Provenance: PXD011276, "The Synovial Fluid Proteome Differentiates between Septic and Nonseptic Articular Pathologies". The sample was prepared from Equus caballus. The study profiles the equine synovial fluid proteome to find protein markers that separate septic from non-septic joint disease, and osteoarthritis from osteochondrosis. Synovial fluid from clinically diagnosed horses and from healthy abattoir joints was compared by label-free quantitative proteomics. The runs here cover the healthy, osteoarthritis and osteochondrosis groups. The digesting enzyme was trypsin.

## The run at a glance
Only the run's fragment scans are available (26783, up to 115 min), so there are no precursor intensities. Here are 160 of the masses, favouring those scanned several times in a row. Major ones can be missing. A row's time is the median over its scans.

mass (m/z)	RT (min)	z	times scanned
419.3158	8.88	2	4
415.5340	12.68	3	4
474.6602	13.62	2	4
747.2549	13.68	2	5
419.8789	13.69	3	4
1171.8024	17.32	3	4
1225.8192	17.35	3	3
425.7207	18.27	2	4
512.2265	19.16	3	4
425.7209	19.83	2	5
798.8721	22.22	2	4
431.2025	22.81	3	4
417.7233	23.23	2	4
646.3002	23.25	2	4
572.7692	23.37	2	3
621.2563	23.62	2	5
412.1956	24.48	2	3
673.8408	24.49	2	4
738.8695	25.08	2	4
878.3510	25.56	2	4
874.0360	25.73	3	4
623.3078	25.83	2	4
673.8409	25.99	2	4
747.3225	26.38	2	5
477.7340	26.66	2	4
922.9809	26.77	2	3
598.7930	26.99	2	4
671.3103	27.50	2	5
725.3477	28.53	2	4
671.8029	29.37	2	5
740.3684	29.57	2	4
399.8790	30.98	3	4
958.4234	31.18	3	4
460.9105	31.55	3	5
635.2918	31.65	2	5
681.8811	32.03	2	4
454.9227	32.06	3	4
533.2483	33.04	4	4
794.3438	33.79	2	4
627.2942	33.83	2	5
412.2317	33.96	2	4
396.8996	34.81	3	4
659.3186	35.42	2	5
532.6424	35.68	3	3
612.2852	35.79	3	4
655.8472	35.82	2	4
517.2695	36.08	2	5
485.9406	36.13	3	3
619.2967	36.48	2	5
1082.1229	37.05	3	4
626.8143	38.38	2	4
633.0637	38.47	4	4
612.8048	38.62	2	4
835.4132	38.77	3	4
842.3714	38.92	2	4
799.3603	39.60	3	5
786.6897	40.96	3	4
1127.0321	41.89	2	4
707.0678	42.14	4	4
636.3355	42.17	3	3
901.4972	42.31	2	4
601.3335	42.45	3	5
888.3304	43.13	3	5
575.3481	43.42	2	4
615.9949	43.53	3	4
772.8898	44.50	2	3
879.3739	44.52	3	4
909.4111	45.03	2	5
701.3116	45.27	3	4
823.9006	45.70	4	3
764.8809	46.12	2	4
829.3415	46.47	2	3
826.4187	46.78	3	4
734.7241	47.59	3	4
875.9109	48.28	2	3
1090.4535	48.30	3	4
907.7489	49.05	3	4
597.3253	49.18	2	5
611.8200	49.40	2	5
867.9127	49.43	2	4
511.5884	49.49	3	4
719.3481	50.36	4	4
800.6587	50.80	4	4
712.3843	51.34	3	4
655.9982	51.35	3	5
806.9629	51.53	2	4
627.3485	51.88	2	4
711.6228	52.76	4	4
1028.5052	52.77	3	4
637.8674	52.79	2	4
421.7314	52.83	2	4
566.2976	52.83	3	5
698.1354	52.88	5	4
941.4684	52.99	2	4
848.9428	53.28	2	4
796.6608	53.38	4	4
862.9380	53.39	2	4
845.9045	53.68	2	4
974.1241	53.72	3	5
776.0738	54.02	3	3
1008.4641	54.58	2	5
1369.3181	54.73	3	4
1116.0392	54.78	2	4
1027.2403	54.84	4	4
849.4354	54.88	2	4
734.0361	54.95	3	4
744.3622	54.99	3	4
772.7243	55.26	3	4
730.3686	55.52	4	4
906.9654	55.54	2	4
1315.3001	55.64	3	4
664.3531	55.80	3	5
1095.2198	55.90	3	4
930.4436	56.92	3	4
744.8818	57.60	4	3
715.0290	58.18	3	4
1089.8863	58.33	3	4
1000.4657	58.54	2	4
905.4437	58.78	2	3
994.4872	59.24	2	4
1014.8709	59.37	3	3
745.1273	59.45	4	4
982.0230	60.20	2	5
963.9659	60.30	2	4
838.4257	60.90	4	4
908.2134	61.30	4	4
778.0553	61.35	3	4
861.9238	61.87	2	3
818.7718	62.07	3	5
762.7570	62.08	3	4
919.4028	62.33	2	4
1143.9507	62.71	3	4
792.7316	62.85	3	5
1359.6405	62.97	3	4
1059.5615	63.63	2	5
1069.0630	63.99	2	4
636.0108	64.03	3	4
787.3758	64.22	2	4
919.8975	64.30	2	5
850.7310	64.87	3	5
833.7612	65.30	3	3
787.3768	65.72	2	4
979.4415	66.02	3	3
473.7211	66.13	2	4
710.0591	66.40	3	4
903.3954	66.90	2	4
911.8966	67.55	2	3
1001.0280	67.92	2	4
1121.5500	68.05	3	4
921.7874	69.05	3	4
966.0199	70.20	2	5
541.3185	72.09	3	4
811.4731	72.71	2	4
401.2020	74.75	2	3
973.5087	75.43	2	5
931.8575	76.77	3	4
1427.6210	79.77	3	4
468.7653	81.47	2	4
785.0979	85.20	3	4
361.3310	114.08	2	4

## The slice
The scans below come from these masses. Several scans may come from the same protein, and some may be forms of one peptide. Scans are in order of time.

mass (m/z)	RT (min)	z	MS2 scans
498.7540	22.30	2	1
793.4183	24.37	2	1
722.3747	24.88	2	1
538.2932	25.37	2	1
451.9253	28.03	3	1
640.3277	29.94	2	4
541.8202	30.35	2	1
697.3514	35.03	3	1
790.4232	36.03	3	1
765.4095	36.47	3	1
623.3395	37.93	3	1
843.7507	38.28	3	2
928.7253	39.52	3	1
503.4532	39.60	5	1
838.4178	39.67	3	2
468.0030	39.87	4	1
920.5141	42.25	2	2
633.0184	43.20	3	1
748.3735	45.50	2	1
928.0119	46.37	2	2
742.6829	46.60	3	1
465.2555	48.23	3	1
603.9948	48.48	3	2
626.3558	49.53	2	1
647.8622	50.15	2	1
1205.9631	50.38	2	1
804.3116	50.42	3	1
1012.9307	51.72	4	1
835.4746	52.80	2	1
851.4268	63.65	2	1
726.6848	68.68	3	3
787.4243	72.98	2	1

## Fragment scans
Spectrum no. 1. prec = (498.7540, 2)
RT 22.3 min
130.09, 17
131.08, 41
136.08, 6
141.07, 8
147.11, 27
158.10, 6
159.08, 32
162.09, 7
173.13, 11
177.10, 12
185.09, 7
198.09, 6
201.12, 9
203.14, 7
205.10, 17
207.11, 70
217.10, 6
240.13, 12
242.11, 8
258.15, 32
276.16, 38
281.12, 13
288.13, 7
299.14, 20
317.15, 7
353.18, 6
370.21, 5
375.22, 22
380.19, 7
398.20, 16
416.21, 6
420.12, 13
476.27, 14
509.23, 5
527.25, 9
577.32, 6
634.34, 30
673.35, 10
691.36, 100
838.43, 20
Peak identities: 130.09: y1-17, 131.08: a2, 141.07: b2-18, 147.11: y1, 159.08: b2, 173.13: internal TV-28, 177.10: internal FG-28, 201.12: internal TV, 205.10: internal FG, 258.15: y2-18, 276.16: y2, 288.13: b3-18, 317.15: internal GGTT, 375.22: y3, 476.27: y4, 577.32: y5, 634.34: y6, 673.35: y7-18, 691.36: y7, 838.43: y8
Match: ASFGGTTVEK
Reliability: confident, 99%
Source protein: Complement C3 (C3, A0A9L0RG95)

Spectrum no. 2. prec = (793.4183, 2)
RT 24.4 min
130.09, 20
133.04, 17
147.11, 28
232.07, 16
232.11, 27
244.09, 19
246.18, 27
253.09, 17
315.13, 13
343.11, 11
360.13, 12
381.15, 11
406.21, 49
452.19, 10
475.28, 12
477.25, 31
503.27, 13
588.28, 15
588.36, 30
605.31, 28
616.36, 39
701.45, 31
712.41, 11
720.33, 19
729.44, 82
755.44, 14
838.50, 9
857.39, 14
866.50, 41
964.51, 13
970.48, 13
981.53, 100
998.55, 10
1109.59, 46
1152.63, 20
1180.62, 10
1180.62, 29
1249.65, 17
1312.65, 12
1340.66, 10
Peak identities: 130.09: y1-17, 133.04: imm. C(cam), 147.11: y1, 232.07: internal AC(cam), 244.09: internal DQ, 246.18: y2, 253.09: internal HD, 315.13: internal DQA, 360.13: internal QAC(cam), 381.15: internal HDQ, 406.21: y3, 452.19: internal HDQA, 475.28: a4, 477.25: y4, 503.27: b4, 588.28: y5-17, 588.36: a5, 605.31: y5, 616.36: b5, 701.45: a6, 712.41: b6-17, 720.33: y6, 729.44: b6, 838.50: a7, 857.39: y7, 866.50: b7, 964.51: b8-17, 970.48: y8, 981.53: b8, 1109.59: b9, 1152.63: a10, 1180.62: b10, 1312.65: a11, 1340.66: b11
Match: RAQFILHDQAC(cam)VK
Reliability: confident, 99%
Source protein: a variant or close relative of Complement C3 (C3, A0A9L0RG95)

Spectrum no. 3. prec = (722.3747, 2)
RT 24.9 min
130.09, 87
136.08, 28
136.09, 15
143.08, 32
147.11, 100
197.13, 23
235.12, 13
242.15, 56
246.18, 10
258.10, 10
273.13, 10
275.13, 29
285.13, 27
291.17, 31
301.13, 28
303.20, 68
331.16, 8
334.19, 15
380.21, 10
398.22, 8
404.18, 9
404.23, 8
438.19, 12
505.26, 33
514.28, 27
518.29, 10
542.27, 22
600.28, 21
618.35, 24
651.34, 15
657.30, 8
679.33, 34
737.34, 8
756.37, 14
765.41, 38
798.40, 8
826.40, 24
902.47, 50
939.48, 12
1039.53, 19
Peak identities: 130.09: y1-17, 136.08: imm. Y, 143.08: b2, 147.11: y1, 242.15: b3, 246.18: y2, 273.13: internal YH-28, 275.13: internal HH, 285.13: internal HF, 301.13: internal YH, 303.20: y3, 331.16: b6-18^2, 398.22: internal HFI, 438.19: internal YHH, 505.26: y5, 514.28: a5, 542.27: b5, 618.35: y6, 651.34: y11^2, 679.33: b6, 765.41: y7, 798.40: a7, 826.40: b7, 902.47: y8, 939.48: b8, 1039.53: y9
Match: AAVYHHFISDGVK
Reliability: confident, 99%
Source protein: a variant or close relative of Complement C3 (C3, A0A9L0RG95)

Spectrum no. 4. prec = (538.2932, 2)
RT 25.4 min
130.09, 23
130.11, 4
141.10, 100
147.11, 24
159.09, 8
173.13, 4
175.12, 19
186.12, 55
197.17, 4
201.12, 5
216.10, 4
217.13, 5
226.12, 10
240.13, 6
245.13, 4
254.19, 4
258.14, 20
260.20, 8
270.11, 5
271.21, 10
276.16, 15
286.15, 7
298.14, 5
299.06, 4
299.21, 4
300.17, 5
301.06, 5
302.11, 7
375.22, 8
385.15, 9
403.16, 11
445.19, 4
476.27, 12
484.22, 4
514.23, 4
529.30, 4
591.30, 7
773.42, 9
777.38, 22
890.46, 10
Peak identities: 130.09: y1-17, 147.11: y1, 159.09: imm. W, 173.13: internal TV-28, 186.12: b1, 201.12: internal TV, 258.14: y2-18, 271.21: a2, 276.16: y2, 299.21: b2, 300.17: internal IW, 302.11: internal WD, 375.22: y3, 385.15: internal WDT-18, 403.16: internal WDT, 445.19: internal DTVE, 476.27: y4, 591.30: y5, 777.38: y6, 890.46: y7
Match: (cam)-KIWDTVEK
Reliability: probable, 85%
Other contenders: K(cam)IWDTVEK [unlikely, 5%]
The peaks do not settle the modification site.
Source protein: Complement C3 (C3, A0A9L0RG95)

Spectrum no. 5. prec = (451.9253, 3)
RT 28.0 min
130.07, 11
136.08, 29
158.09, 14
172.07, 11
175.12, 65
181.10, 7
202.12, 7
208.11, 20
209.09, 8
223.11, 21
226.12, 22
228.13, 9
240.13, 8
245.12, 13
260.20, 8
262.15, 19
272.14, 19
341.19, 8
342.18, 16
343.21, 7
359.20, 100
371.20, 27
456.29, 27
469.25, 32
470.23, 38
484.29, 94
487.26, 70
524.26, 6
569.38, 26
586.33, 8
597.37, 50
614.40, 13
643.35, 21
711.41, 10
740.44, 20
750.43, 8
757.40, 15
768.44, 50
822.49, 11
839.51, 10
Peak identities: 158.09: y1-17, 172.07: internal NG, 175.12: y1, 226.12: internal QP, 228.13: internal LN, 245.12: y2-17, 262.15: y2, 272.14: b2, 341.19: y3-18, 342.18: y3-17, 343.21: a3, 359.20: y3, 371.20: b3, 456.29: a4, 469.25: y4-18, 470.23: y4-17, 484.29: b4, 487.26: y4, 569.38: a5, 586.33: y5, 597.37: b5, 643.35: y6, 711.41: b6, 740.44: a7, 750.43: b7-18, 757.40: y7, 768.44: b7
Match: RDVLLNGVQPSR
Reliability: confident, 99%
Source protein: Complement C3 (C3, A0A9L0RG95)

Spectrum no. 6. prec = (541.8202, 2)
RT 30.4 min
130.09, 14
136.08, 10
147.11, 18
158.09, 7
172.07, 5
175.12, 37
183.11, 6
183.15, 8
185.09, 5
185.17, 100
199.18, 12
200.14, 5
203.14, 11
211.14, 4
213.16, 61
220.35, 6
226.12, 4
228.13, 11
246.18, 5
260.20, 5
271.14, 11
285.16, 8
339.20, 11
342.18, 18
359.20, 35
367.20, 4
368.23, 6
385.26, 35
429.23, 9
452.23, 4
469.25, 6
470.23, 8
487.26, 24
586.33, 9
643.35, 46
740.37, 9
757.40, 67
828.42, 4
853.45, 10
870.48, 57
Relative to scan 5, this peptide measures about 271.13 Da lighter. Recurring here: scan 5's y1, y3, y4, y5, y6 and y7. Moved by the same mass: scan 5's b4 to 213.16 (b2 here).
Peak identities: 158.09: y1-17, 172.07: internal NG, 175.12: y1, 185.09: internal PS, 185.17: a2, 200.14: internal LN-28, 213.16: b2, 226.12: internal QP, 228.13: internal LN, 271.14: internal NGV, 285.16: y5-17^2, 342.18: y3-17, 359.20: y3, 469.25: y4-18, 470.23: y4-17, 487.26: y4, 586.33: y5, 643.35: y6, 740.37: y7-17, 757.40: y7, 853.45: y8-17, 870.48: y8
Match: VLLNGVQPSR
Reliability: confident, 99%
Source protein: Complement C3 (C3, A0A9L0RG95)

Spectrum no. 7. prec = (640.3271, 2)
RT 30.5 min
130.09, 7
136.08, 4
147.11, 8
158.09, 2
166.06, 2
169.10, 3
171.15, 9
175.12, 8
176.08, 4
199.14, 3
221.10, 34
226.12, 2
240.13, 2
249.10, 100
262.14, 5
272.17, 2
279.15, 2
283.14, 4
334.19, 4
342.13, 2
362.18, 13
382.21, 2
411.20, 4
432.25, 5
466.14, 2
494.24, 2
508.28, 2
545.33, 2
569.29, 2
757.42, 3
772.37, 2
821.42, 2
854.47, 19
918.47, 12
Peak identities: 130.09: y1-17, 147.11: y1, 221.10: a2, 249.10: b2, 283.14: internal PGQ, 334.19: a3, 362.18: b3, 411.20: internal PGQQ, 508.28: y4, 757.42: y7-64, 772.37: b7, 821.42: y7, 854.47: y8-64, 918.47: y8
Match: (pyro)-QHLPGQQM(ox)TLK
Reliability: confident, 99%
Source protein: Complement C3 (C3, A0A9L0RG95)

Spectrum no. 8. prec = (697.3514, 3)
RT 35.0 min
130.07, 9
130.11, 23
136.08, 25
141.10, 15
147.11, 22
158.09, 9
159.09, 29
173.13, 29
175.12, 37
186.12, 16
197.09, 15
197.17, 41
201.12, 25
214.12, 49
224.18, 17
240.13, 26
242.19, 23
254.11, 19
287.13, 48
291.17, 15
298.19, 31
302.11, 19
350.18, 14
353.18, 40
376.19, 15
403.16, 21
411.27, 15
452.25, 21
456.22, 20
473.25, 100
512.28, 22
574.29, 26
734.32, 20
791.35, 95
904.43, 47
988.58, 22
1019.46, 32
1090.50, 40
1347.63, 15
Peak identities: 158.09: y1-17, 159.09: imm. W, 173.13: internal TV-28, 175.12: y1, 201.12: internal TV, 224.18: b2-18, 242.19: b2, 302.11: internal WD, 376.19: y4, 403.16: internal WDT, 456.22: y5-17, 473.25: y5, 574.29: y6, 734.32: y7, 791.35: y8, 904.43: y9, 1019.46: y10, 1090.50: y11, 1347.63: y13
Match: KIWDTVEKADIGC(cam)TPGSGR
Reliability: confident, 99%
Source protein: Complement C3 (C3, A0A9L0RG95)

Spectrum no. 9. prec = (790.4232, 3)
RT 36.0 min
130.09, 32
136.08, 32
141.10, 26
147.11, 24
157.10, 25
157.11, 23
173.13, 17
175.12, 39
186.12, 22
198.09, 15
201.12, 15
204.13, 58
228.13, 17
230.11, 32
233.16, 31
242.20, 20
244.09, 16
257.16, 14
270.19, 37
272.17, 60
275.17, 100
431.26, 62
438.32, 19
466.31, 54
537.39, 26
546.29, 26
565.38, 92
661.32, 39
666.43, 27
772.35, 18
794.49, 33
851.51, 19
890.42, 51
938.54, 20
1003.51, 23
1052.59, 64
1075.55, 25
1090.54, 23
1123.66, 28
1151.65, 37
Peak identities: nothing assigned
Match: none found

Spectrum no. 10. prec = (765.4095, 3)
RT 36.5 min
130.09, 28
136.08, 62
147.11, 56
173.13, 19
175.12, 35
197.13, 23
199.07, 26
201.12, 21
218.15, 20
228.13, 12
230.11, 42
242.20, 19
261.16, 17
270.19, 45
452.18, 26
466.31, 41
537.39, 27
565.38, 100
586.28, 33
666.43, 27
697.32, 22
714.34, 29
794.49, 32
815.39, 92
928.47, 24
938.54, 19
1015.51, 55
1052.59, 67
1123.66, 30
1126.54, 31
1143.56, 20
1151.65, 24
Peak identities: 130.09: y1-17, 147.11: y1, 175.12: b3-18^2, 197.13: internal PV, 201.12: y2-17, 218.15: y2, 228.13: internal VQ, 230.11: internal TQ, 242.20: a2, 270.19: b2, 466.31: b4, 537.39: a5, 565.38: b5, 586.28: y6, 666.43: b6, 697.32: y7-17, 714.34: y7, 794.49: b7, 815.39: y8, 928.47: y9, 938.54: b9, 1015.51: y10, 1052.59: b10, 1123.66: a11, 1126.54: y11-17, 1143.56: y11, 1151.65: b11
Match: RIPVVTQGSNVQSLTQD(-h2o)DGVAK
Reliability: possible, 45%
Other contenders: RIPVVTQGSNVQSLTQDD(-h2o)GVAK [possible, 45%]
The peaks do not settle the modification site.
Source protein: Complement C3 (C3, A0A9L0RG95)

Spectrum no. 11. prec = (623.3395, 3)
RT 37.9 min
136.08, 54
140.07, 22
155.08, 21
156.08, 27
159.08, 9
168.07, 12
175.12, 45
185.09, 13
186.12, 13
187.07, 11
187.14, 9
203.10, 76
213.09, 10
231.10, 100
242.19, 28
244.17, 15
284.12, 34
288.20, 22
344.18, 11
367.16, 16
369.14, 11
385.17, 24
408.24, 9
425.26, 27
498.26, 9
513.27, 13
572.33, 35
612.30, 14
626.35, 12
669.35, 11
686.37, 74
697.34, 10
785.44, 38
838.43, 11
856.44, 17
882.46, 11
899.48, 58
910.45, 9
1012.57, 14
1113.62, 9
Peak identities: 155.08: internal PG, 159.08: internal GE-28, 175.12: y1, 187.07: internal GE, 203.10: a2, 213.09: b2-18, 231.10: b2, 242.19: internal LK, 284.12: internal PGE, 288.20: y2, 344.18: b3, 385.17: internal PGET, 408.24: y3-17, 425.26: y3, 498.26: internal PGETL, 572.33: y4, 612.30: internal PGETLN, 626.35: b6, 669.35: y5-17, 686.37: y5, 785.44: y6, 838.43: b8-18, 856.44: b8, 882.46: y7-17, 899.48: y7, 1012.57: y8, 1113.62: y9
Match: TELKPGETLNVNFHLR
Reliability: confident, 99%
Source protein: Complement C3 (C3, A0A9L0RG95)

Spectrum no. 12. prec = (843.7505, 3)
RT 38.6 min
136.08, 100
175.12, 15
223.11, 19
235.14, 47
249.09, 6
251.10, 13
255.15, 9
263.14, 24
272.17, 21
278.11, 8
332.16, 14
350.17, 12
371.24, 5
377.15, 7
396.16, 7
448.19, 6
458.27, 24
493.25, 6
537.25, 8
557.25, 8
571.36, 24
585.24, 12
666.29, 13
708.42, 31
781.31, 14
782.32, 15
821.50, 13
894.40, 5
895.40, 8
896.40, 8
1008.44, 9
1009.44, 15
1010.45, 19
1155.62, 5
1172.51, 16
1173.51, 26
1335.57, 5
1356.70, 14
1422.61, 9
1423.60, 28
Peak identities: 136.08: imm. Y, 175.12: y1, 249.09: b2, 255.15: y2-17, 272.17: y2, 278.11: internal YN, 371.24: y3, 377.15: b3, 448.19: b4, 458.27: y4, 557.25: a5, 571.36: y5, 585.24: b5, 708.42: y6, 821.50: y7, 895.40: b8-64, 896.40: b8-64 iso1, 1155.62: y10, 1356.70: y13
Match: TM(ox)QAHPYNTLGGSGNYLHLSVPR
Reliability: confident, 99%
Source protein: Complement C3 (C3, A0A9L0RG95)
Further peaks fit a co-eluting peptide: VYSYYNLDETC(cam)TR [z=2] - 263.14: b2, 350.17: b3, 537.25: y4, 666.29: y5, 781.31: y6, 894.40: y7, 1008.44: y8

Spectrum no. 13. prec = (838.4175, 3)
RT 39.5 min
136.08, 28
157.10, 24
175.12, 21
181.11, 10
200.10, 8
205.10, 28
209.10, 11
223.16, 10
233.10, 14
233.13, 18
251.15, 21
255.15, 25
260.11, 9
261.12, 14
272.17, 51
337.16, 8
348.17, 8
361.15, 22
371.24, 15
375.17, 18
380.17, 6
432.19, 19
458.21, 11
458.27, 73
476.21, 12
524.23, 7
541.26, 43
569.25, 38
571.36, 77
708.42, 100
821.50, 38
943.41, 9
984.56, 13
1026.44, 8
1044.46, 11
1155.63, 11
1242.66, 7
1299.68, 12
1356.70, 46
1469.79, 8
Compared with scan 12, the neutral mass is about 16.00 Da lighter. Recurring here: that scan's y2, y3, y4, y5, y6, y7, y10 and y13. Moved by the same mass: that scan's b2 to 233.10, b3 to 361.15, b4 to 432.19, b5 to 569.25.
Peak identities: 136.08: imm. Y, 175.12: y1, 181.11: internal AH-28, 200.10: internal QA, 205.10: a2, 209.10: internal AH, 223.16: internal LH-28, 233.10: b2, 233.13: internal PY-28, 251.15: internal LH, 255.15: y2-17, 260.11: internal MQ, 261.12: internal PY, 272.17: y2, 337.16: internal QAH, 361.15: b3, 371.24: y3, 375.17: internal PYN, 432.19: b4, 458.27: y4, 476.21: internal PYNT, 541.26: a5, 569.25: b5, 571.36: y5, 708.42: y6, 821.50: y7, 943.41: b8, 984.56: y8, 1026.44: b9-18, 1044.46: b9, 1155.63: y10, 1242.66: y11, 1299.68: y12, 1356.70: y13, 1469.79: y14
Match: TMQAHPYNTLGGSGNYLHLSVPR
Reliability: confident, 99%
Source protein: Complement C3 (C3, A0A9L0RG95)

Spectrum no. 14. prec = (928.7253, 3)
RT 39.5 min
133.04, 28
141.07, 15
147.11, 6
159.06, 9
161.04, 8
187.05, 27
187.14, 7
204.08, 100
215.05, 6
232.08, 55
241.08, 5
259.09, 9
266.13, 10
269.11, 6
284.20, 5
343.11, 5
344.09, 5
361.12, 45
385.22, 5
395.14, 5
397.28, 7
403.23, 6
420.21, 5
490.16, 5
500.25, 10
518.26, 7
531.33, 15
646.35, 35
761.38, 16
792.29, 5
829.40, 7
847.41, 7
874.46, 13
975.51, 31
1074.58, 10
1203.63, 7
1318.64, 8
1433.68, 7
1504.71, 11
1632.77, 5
Peak identities: 133.04: a1, 147.11: y1, 204.08: a2, 232.08: b2, 241.08: internal EE-18, 259.09: internal EE, 266.13: internal HQ, 269.11: internal MH, 343.11: b3-18, 361.12: b3, 385.22: internal DRL, 395.14: internal SC(cam)F, 490.16: b4, 500.25: internal LDDR, 531.33: y4, 646.35: y5, 761.38: y6, 874.46: y7, 975.51: y8, 1074.58: y9, 1203.63: y10, 1318.64: y11, 1433.68: y12, 1504.71: y13, 1632.77: y14
Match: C(cam)AEESC(cam)FMHQADDEVTLDDRLDK
Reliability: confident, 99%
Source protein: a variant or close relative of Complement C3 (C3, A0A9L0RG95)

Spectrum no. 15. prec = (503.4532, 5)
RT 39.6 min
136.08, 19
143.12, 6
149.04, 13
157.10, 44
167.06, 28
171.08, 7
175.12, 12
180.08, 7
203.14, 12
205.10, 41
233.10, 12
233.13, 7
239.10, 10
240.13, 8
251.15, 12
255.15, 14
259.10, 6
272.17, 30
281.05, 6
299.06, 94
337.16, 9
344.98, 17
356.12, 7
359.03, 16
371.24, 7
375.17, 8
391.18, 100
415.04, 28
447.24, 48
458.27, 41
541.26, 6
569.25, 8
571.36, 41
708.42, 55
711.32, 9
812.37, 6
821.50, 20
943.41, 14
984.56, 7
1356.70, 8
The same neutral mass as scan 13, at another charge and at about the same time. Shared peaks include that scan's y2, y3, y4, y5, y6, y7, y8 and y13.
Peak identities: 136.08: imm. Y, 175.12: y1, 205.10: a2, 233.10: b2, 255.15: y2-17, 259.10: internal SGN, 272.17: y2, 337.16: internal QAH, 371.24: y3, 375.17: internal PYN, 458.27: y4, 541.26: a5, 569.25: b5, 571.36: y5, 708.42: y6, 821.50: y7, 943.41: b8, 984.56: y8, 1356.70: y13
Match: TMQAHPYNTLGGSGNYLHLSVPR
Reliability: confident, 99%
Source protein: Complement C3 (C3, A0A9L0RG95)

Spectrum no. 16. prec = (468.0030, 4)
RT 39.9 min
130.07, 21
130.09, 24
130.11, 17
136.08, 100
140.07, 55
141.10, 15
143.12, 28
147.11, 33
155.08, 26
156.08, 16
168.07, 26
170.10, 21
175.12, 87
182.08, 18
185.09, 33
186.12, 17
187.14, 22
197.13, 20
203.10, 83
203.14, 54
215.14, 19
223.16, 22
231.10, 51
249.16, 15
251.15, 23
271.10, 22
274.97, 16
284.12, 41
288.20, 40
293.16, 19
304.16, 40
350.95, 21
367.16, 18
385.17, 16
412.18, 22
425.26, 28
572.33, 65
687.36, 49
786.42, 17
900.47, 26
Compared with scan 11, this peptide measures about 0.99 Da heavier. The peaks in common include scan 11's b2, y1, y2, y3 and y4. Shifted by that mass: that scan's y5 to 687.36, y6 to 786.42, y7 to 900.47.
Peak identities: 175.12: y1, 203.10: a2, 231.10: b2, 284.12: internal PGE, 288.20: y2, 385.17: internal PGET, 425.26: y3, 572.33: y4, 687.36: y5, 786.42: y6, 900.47: y7
Match: TELKPGETLNVN(deam)FHLR
Reliability: confident, 99%
Source protein: Complement C3 (C3, A0A9L0RG95)

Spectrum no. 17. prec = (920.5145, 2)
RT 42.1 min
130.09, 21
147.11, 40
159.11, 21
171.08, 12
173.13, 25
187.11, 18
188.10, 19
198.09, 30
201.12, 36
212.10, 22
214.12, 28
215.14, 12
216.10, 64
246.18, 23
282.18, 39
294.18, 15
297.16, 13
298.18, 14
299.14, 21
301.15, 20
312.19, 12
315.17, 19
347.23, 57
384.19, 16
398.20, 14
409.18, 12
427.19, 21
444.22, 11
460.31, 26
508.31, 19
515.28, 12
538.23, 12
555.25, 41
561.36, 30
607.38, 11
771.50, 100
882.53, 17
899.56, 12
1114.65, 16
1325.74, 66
Peak identities: 130.09: y1-17, 147.11: y1, 159.11: internal SV-28, 173.13: a2, 187.11: internal SV, 188.10: internal NT-28, 198.09: internal NT-18, 201.12: b2, 212.10: internal PN, 214.12: internal VN, 215.14: internal LT, 216.10: internal NT, 246.18: y2, 282.18: b3-18, 294.18: internal PLT-18, 297.16: internal VNT-18, 299.14: internal PNS, 301.15: internal SVN, 312.19: internal PLT, 315.17: internal VNT, 347.23: y3, 427.19: internal NTPN, 460.31: y4, 515.28: b5, 555.25: internal PNSQQ, 561.36: y5, 771.50: y7, 882.53: y8-17, 899.56: y8, 1114.65: y10, 1325.74: y12
Match: LSVNTPNSQQPLTITVK
Reliability: confident, 99%
Source protein: a variant or close relative of Complement C3 (C3, A0A9L0RG95)

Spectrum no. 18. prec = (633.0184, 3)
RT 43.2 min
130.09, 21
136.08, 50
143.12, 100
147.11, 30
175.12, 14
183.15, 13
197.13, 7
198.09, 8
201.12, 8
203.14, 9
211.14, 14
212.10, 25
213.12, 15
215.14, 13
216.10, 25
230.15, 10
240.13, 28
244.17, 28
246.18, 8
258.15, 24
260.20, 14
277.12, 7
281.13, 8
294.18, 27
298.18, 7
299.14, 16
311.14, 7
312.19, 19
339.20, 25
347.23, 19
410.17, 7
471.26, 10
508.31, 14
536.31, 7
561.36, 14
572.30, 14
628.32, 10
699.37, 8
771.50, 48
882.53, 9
Relative to scan 17, this peptide measures about 57.02 Da heavier. The peaks in common include that scan's y1, y2, y3, y5 and y7. Shifted by that mass: scan 17's b2 to 258.15, b5 to 572.30.
Peak identities: 130.09: y1-17, 143.12: a1, 147.11: y1, 183.15: internal PL-28, 197.13: internal LT-18, 198.09: internal NT-18, 201.12: internal TV, 211.14: internal PL, 212.10: internal PN, 215.14: internal LT, 216.10: internal NT, 230.15: a2, 240.13: b2-18, 246.18: y2, 258.15: b2, 281.13: internal PNS-18, 294.18: internal PLT-18, 299.14: internal PNS, 312.19: internal PLT, 339.20: b3-18, 347.23: y3, 471.26: b4, 561.36: y5, 572.30: b5, 771.50: y7, 882.53: y8-17
Match: (cam)-LSVNTPNSQQPLTITVK
Reliability: likely, 75%
Source protein: a variant or close relative of Complement C3 (C3, A0A9L0RG95), if the peptide is right

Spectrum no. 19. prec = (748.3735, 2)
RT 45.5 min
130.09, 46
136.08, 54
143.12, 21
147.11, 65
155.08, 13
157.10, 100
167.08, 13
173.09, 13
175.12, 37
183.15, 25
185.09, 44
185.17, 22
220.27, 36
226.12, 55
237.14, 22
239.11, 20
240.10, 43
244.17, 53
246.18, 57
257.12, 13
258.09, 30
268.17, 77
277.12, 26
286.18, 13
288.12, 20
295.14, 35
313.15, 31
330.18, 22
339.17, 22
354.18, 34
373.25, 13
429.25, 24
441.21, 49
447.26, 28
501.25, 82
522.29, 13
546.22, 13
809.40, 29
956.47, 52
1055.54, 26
Peak identities: 130.09: y1-17, 147.11: y1, 157.10: a2, 167.08: b2-18, 185.09: b2, 226.12: internal PQ, 246.18: y2, 257.12: internal QQ, 277.12: internal EF, 288.12: internal SAE, 295.14: b3-18, 313.15: b3, 354.18: internal PQQ, 441.21: b4, 522.29: y4, 809.40: y7, 956.47: y8, 1055.54: y9
Match: SPQQVFSAEFEVK
Reliability: confident, 99%
Source protein: Complement C3 (C3, A0A9L0RG95)

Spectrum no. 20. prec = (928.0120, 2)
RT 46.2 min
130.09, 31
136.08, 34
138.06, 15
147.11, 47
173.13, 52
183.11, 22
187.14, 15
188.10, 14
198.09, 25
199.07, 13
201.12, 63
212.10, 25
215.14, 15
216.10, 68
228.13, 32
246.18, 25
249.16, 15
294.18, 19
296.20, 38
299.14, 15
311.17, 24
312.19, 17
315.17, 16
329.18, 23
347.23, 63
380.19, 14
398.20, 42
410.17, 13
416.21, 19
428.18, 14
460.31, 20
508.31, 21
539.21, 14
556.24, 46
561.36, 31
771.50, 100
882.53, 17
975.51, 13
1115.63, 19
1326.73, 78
Peak identities: 130.09: y1-17, 147.11: y1, 173.13: a2, 183.11: b2-18, 187.14: internal LT-28, 188.10: internal NT-28, 198.09: internal NT-18, 201.12: b2, 212.10: internal PN, 215.14: internal LT, 216.10: internal NT, 228.13: internal IN, 246.18: y2, 294.18: internal PLT-18, 296.20: b3-18, 299.14: internal PNS, 311.17: internal INT-18, 312.19: internal PLT, 315.17: internal SIN, 329.18: internal INT, 347.23: y3, 416.21: internal SINT, 428.18: internal PNSQ(deam), 460.31: y4, 556.24: internal PNSQ(deam)Q, 561.36: y5, 771.50: y7, 882.53: y8-17, 1115.63: y10, 1326.73: y12
Match: LSINTPNSQ(deam)QPLTITVK
Reliability: likely, 65%
Other contenders: LSINTPNSQQ(deam)PLTITVK [unlikely, 25%]
The peaks do not settle the modification site.
Source protein: Complement C3 (C3, A0A9L0RG95)

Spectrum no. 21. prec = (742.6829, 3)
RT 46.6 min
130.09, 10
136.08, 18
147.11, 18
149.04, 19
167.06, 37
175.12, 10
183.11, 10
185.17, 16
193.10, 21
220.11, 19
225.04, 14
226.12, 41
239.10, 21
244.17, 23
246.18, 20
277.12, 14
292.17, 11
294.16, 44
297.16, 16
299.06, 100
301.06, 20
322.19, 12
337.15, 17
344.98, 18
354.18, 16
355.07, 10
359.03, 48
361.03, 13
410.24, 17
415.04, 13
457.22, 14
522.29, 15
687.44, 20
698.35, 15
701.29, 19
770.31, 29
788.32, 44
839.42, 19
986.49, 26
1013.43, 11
Peak identities: 130.09: y1-17, 136.08: imm. Y, 147.11: y1, 220.11: b3-18^2, 246.18: y2, 294.16: b2, 354.18: internal PQQ, 457.22: b3, 522.29: y4, 701.29: b5, 770.31: b6-18, 788.32: b6, 839.42: y7, 986.49: y8, 1013.43: b8
Match: (cam)-VHYEDSPQQVFSTEFEVK
Reliability: likely, 65%
Other contenders: VH(cam)YEDSPQQVFSTEFEVK [unlikely, 5%]
The peaks do not settle the modification site.
Source protein: a variant or close relative of Complement C3 (C3, A0A9L0RG95), if the peptide is right

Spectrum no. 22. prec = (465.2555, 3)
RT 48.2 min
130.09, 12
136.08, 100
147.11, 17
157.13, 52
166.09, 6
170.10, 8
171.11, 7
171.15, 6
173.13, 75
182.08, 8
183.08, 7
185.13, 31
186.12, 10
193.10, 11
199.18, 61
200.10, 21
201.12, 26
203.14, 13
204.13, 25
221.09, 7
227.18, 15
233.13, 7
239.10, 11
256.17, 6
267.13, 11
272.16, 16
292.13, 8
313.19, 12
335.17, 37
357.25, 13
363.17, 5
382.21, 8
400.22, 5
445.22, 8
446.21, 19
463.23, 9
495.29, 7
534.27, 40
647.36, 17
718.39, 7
Peak identities: 130.09: y1-17, 136.08: imm. Y, 147.11: y1, 157.13: internal AI-28, 171.11: internal VA, 173.13: a2, 185.13: internal AI, 186.12: y2-18, 193.10: internal GY-28, 200.10: internal AQ, 201.12: b2, 204.13: y2, 221.09: internal GY, 256.17: internal AIA, 272.16: b3, 292.13: internal AGY, 313.19: internal LAQ, 335.17: y3, 363.17: internal AGYA, 445.22: y4-18, 446.21: y4-17, 463.23: y4, 495.29: b6-18, 534.27: y5, 647.36: y6, 718.39: y7
Match: TVAIAGYALAQMGK
Reliability: confident, 99%
Source protein: a variant or close relative of Complement C3 (C3, A0A9L0RG95)

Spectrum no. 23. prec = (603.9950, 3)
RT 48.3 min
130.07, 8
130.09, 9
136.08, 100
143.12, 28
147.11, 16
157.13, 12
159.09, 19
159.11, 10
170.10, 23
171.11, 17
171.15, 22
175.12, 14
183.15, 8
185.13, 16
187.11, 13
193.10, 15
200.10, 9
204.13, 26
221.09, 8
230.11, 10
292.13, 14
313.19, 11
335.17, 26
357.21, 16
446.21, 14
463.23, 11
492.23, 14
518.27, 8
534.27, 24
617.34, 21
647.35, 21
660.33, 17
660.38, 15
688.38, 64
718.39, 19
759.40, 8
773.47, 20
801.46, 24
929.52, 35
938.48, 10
Relative to scan 22, this peptide measures about 416.22 Da heavier. The peaks in common include that scan's y1, y2, y3, y4, y5, y6 and y7. Moved by the same mass: that scan's b2 to 617.34 (b5 here), b3 to 688.38 (b6 here).
Peak identities: 130.09: y1-17, 136.08: imm. Y, 143.12: internal VA-28, 147.11: y1, 157.13: internal AI-28, 171.11: internal VA, 185.13: internal AI, 187.11: y2-17, 193.10: internal GY-28, 200.10: internal AQ, 204.13: y2, 221.09: internal GY, 292.13: internal AGY, 313.19: internal LAQ, 335.17: y3, 446.21: y4-17, 463.23: y4, 518.27: b4, 534.27: y5, 617.34: b5, 647.35: y6, 660.38: a6, 688.38: b6, 718.39: y7, 773.47: a7, 801.46: b7, 929.52: b9, 938.48: y9
Match: RPYTVAIAGYALAQMGK
Reliability: confident, 99%
Source protein: a variant or close relative of Complement C3 (C3, A0A9L0RG95)

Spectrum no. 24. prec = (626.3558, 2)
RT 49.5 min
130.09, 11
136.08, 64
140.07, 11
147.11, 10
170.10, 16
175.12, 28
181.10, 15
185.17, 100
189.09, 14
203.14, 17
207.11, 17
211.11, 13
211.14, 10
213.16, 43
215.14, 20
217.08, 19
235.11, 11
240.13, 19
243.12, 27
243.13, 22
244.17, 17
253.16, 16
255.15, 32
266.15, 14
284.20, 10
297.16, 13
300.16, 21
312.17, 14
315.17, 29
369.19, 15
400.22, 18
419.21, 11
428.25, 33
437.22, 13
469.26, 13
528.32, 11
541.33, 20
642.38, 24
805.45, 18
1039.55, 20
Peak identities: 130.09: y1-17, 136.08: imm. Y, 147.11: y1, 185.17: a2, 207.11: internal AY-28, 211.11: internal IN(-nh3), 213.16: b2, 215.14: internal TL, 235.11: internal AY, 284.20: b3, 297.16: y3-18, 315.17: y3, 428.25: y4, 541.33: y5, 642.38: y6, 805.45: y7, 1039.55: y9
Match: LVAYYTLIN(-nh3)AK
Reliability: likely, 75%
Source protein: Complement C3 (C3, A0A9L0RG95), if the peptide is right

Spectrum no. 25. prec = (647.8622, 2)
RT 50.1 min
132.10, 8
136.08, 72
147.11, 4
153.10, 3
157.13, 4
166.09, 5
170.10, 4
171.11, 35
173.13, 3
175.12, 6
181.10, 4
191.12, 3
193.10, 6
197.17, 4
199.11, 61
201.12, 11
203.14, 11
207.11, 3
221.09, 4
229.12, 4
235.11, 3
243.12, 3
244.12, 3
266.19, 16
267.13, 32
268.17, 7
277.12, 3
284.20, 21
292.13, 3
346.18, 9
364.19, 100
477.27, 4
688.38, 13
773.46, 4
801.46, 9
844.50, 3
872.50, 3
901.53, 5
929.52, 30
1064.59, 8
Against scan 23, this peptide measures about 515.25 Da lighter. The peaks in common include scan 23's b6, b7 and b9. Shifted by that mass: that scan's y6 to 132.10 (y1 here), y7 to 203.14 (y2 here).
Peak identities: 132.10: y1, 136.08: imm. Y, 203.14: y2, 284.20: internal VAI, 292.13: internal AGY, 346.18: internal YTV-18, 364.19: internal YTV, 688.38: b6, 773.46: a7, 801.46: b7, 844.50: a8, 872.50: b8, 901.53: a9, 929.52: b9
Match: RPYTVAIAGYAL
Reliability: confident, 98%
Source protein: a variant or close relative of Complement C3 (C3, A0A9L0RG95)

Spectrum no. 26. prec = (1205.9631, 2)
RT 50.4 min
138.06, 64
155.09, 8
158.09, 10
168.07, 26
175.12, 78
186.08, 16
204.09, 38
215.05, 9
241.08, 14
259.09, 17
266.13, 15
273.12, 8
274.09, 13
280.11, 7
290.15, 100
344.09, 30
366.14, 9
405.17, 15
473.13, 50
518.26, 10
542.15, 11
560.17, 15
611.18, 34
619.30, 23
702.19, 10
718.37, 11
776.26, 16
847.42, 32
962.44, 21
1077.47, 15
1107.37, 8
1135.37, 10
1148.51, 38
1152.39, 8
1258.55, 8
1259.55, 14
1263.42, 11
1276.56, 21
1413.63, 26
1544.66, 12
Peak identities: 158.09: y1-17, 175.12: y1, 215.05: b2, 241.08: internal EE-18, 259.09: internal EE, 266.13: internal HQ, 273.12: y2-17, 290.15: y2, 344.09: b3, 405.17: y3, 473.13: b4, 518.26: y4, 542.15: b5-18, 560.17: b5, 619.30: y5, 702.19: b6-18, 718.37: y6, 847.42: y7, 962.44: y8, 1077.47: y9, 1107.37: a9, 1135.37: b9, 1148.51: y10, 1258.55: y11-18, 1259.55: y11-17, 1263.42: b10, 1276.56: y11, 1413.63: y12, 1544.66: y13
Match: C(pyrocam)AEESC(cam)FMHQADDEVTLDDR
Reliability: likely, 75%
Source protein: a variant or close relative of Complement C3 (C3, A0A9L0RG95), if the peptide is right

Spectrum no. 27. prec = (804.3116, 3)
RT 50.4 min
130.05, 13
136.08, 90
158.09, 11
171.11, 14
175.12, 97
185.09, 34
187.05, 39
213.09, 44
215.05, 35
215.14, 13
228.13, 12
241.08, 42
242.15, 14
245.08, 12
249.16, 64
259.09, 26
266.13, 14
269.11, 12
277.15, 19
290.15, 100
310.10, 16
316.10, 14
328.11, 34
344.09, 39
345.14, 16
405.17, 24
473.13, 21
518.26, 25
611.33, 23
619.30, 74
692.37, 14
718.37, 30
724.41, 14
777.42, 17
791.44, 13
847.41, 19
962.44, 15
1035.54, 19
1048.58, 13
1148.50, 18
Peak identities: 158.09: y1-17, 175.12: y1, 187.05: a2, 215.05: b2, 215.14: internal TL, 241.08: internal EE-18, 245.08: internal DE, 259.09: internal EE, 266.13: internal HQ, 269.11: internal MH, 290.15: y2, 316.10: a3, 344.09: b3, 405.17: y3, 473.13: b4, 518.26: y4, 619.30: y5, 718.37: y6, 847.41: y7, 962.44: y8, 1148.50: y10
Match: C(pyrocam)AEESC(cam)FMHQADDEVTLDDR
Reliability: likely, 75%
Source protein: a variant or close relative of Complement C3 (C3, A0A9L0RG95), if the peptide is right

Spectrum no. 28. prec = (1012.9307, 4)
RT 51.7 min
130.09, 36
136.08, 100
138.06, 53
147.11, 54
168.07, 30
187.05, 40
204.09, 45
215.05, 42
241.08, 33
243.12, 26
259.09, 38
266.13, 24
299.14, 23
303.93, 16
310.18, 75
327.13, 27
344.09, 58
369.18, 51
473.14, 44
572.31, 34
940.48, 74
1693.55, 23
Peak identities: 130.09: y1-17, 136.08: imm. Y, 147.11: y1, 187.05: a2, 215.05: b2, 241.08: internal EE-18, 259.09: internal EE, 266.13: internal HQ, 310.18: y2, 344.09: b3, 369.18: internal PGVD, 473.14: b4, 572.31: y4, 940.48: y8, 1693.55: b14
Match: C(pyrocam)AEESC(cam)FMHQADDEVTLDDRLDKAC(cam)EPGVDYVYK
Reliability: possible, 40%
Source protein: a variant or close relative of Complement C3 (C3, A0A9L0RG95), if the peptide is right

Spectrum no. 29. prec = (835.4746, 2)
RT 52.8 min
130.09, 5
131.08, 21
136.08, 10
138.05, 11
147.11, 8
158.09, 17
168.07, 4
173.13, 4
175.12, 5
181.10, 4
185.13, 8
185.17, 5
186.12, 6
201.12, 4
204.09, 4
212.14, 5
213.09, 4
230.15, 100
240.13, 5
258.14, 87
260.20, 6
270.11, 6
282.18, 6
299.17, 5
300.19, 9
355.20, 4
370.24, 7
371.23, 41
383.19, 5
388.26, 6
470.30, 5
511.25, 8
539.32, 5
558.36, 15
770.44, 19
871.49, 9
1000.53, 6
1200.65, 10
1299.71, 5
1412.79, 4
Peak identities: 130.09: y1-17, 131.08: a1, 147.11: y1, 173.13: internal SI-28, 201.12: internal SI, 213.09: internal PD, 230.15: a2, 240.13: b2-18, 258.14: b2, 260.20: y2, 270.11: internal PDG, 282.18: internal IVS-18, 299.17: internal GIQ, 300.19: internal IVS, 370.24: y3-18, 371.23: b3, 383.19: internal PDGI, 388.26: y3, 470.30: b4, 511.25: internal PDGIQ, 539.32: b5-18, 558.36: y5, 770.44: y7, 871.49: y8, 1000.53: y9, 1200.65: y11, 1299.71: y12, 1412.79: y13
Match: (cam)-TVIVSIETPDGIQIK
Reliability: likely, 70%
Source protein: Complement C3 (C3, A0A9L0RG95), if the peptide is right

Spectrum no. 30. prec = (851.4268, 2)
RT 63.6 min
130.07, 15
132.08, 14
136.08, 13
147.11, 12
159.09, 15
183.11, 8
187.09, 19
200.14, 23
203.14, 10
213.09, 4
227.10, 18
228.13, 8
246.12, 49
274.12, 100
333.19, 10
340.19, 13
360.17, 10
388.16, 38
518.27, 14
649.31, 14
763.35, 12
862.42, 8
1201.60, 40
Peak identities: 147.11: y1, 159.09: imm. W, 200.14: internal NI-28, 227.10: internal PE, 228.13: internal NI, 246.12: a2, 274.12: b2, 333.19: y2, 340.19: internal IPE, 360.17: a3, 388.16: b3, 518.27: y4, 649.31: y5, 763.35: y6, 862.42: y7, 1201.60: y10
Match: SWNIPELVNMGQWK
Reliability: confident, 99%
Source protein: Complement C3 (C3, A0A9L0RG95)

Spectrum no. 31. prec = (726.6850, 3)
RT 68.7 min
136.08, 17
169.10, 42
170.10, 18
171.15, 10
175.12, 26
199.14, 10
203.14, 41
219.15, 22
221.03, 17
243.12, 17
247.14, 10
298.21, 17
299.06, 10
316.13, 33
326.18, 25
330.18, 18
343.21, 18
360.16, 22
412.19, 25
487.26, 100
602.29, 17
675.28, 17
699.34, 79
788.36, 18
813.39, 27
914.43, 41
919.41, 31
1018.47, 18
Peak identities: 169.10: b2, 175.12: y1, 219.15: internal VF-28, 247.14: internal VF, 316.13: b3, 326.18: y3-17, 343.21: y3, 360.16: internal PFD, 487.26: y5, 602.29: y6, 675.28: b6, 699.34: y7, 788.36: b7, 813.39: y8, 914.43: y9, 919.41: b8, 1018.47: b9
Match: PAM(ox)PFDLMVFVTNPDGSPAR
Reliability: probable, 90%
Source protein: Complement C3 (C3, A0A9L0RG95)

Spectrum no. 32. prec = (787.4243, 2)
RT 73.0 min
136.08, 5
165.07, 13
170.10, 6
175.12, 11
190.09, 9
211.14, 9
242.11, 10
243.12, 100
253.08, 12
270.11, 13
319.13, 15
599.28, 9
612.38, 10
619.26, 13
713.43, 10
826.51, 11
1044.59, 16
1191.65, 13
Peak identities: 175.12: y1, 242.11: a3, 270.11: b3, 599.28: b6-18, 612.38: y5, 713.43: y6, 826.51: y7, 1044.59: y9, 1191.65: y10
Match: GDPLFSMITPNILR
Reliability: confident, 99%
Source protein: Complement C3 (C3, A0A9L0RG95)

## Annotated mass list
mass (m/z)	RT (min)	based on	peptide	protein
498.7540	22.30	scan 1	ASFGGTTVEK	Complement C3 (A0A9L0RG95)
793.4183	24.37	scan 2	RAQFILHDQAC(cam)VK	a variant or close relative of Complement C3 (A0A9L0RG95)
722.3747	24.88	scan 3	AAVYHHFISDGVK	a variant or close relative of Complement C3 (A0A9L0RG95)
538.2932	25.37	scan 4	(cam)-KIWDTVEK (site uncertain)	Complement C3 (A0A9L0RG95)
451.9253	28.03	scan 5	RDVLLNGVQPSR	Complement C3 (A0A9L0RG95)
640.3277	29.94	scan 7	(pyro)-QHLPGQQM(ox)TLK	Complement C3 (A0A9L0RG95)
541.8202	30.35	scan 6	VLLNGVQPSR	Complement C3 (A0A9L0RG95)
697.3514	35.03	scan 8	KIWDTVEKADIGC(cam)TPGSGR	Complement C3 (A0A9L0RG95)
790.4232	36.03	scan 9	unassigned	-
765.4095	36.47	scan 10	RIPVVTQGSNVQSLTQD(-h2o)DGVAK (site uncertain)	Complement C3 (A0A9L0RG95)
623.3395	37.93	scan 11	TELKPGETLNVNFHLR	Complement C3 (A0A9L0RG95)
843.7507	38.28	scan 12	TM(ox)QAHPYNTLGGSGNYLHLSVPR	Complement C3 (A0A9L0RG95)
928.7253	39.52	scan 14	C(cam)AEESC(cam)FMHQADDEVTLDDRLDK	a variant or close relative of Complement C3 (A0A9L0RG95)
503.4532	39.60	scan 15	TMQAHPYNTLGGSGNYLHLSVPR	Complement C3 (A0A9L0RG95)
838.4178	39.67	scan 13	TMQAHPYNTLGGSGNYLHLSVPR	Complement C3 (A0A9L0RG95)
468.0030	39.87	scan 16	TELKPGETLNVN(deam)FHLR	Complement C3 (A0A9L0RG95)
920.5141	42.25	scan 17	LSVNTPNSQQPLTITVK	a variant or close relative of Complement C3 (A0A9L0RG95)
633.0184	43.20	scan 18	(cam)-LSVNTPNSQQPLTITVK (uncertain)	a variant or close relative of Complement C3 (A0A9L0RG95), if the peptide is right
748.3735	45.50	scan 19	SPQQVFSAEFEVK	Complement C3 (A0A9L0RG95)
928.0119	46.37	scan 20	LSINTPNSQ(deam)QPLTITVK (site uncertain)	Complement C3 (A0A9L0RG95)
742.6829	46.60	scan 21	(cam)-VHYEDSPQQVFSTEFEVK (uncertain)	a variant or close relative of Complement C3 (A0A9L0RG95), if the peptide is right
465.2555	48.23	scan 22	TVAIAGYALAQMGK	a variant or close relative of Complement C3 (A0A9L0RG95)
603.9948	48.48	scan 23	RPYTVAIAGYALAQMGK	a variant or close relative of Complement C3 (A0A9L0RG95)
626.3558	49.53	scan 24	LVAYYTLIN(-nh3)AK (uncertain)	Complement C3 (A0A9L0RG95), if the peptide is right
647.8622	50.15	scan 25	RPYTVAIAGYAL	a variant or close relative of Complement C3 (A0A9L0RG95)
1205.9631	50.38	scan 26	C(pyrocam)AEESC(cam)FMHQADDEVTLDDR (uncertain)	a variant or close relative of Complement C3 (A0A9L0RG95), if the peptide is right
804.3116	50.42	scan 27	C(pyrocam)AEESC(cam)FMHQADDEVTLDDR (uncertain)	a variant or close relative of Complement C3 (A0A9L0RG95), if the peptide is right
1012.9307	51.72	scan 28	C(pyrocam)AEESC(cam)FMHQADDEVTLDDRLDKAC(cam)EPGVDYVYK (only a guess)	a variant or close relative of Complement C3 (A0A9L0RG95), if the peptide is right
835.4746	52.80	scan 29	(cam)-TVIVSIETPDGIQIK (uncertain)	Complement C3 (A0A9L0RG95), if the peptide is right
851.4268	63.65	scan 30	SWNIPELVNMGQWK	Complement C3 (A0A9L0RG95)
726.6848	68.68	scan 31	PAM(ox)PFDLMVFVTNPDGSPAR	Complement C3 (A0A9L0RG95)
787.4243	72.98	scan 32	GDPLFSMITPNILR	Complement C3 (A0A9L0RG95)

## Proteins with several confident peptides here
- Scans 1, 2, 3, 4, 5, 6, 7, 8, 10, 11, 12, 13, 14, 15, 16, 17, 19, 20, 22, 23, 25, 30, 31 and 32: 21 peptides of Complement C3 (C3, A0A9L0RG95) or of its close relatives. Scans 18, 21, 24, 26, 27, 28 and 29 may belong here too.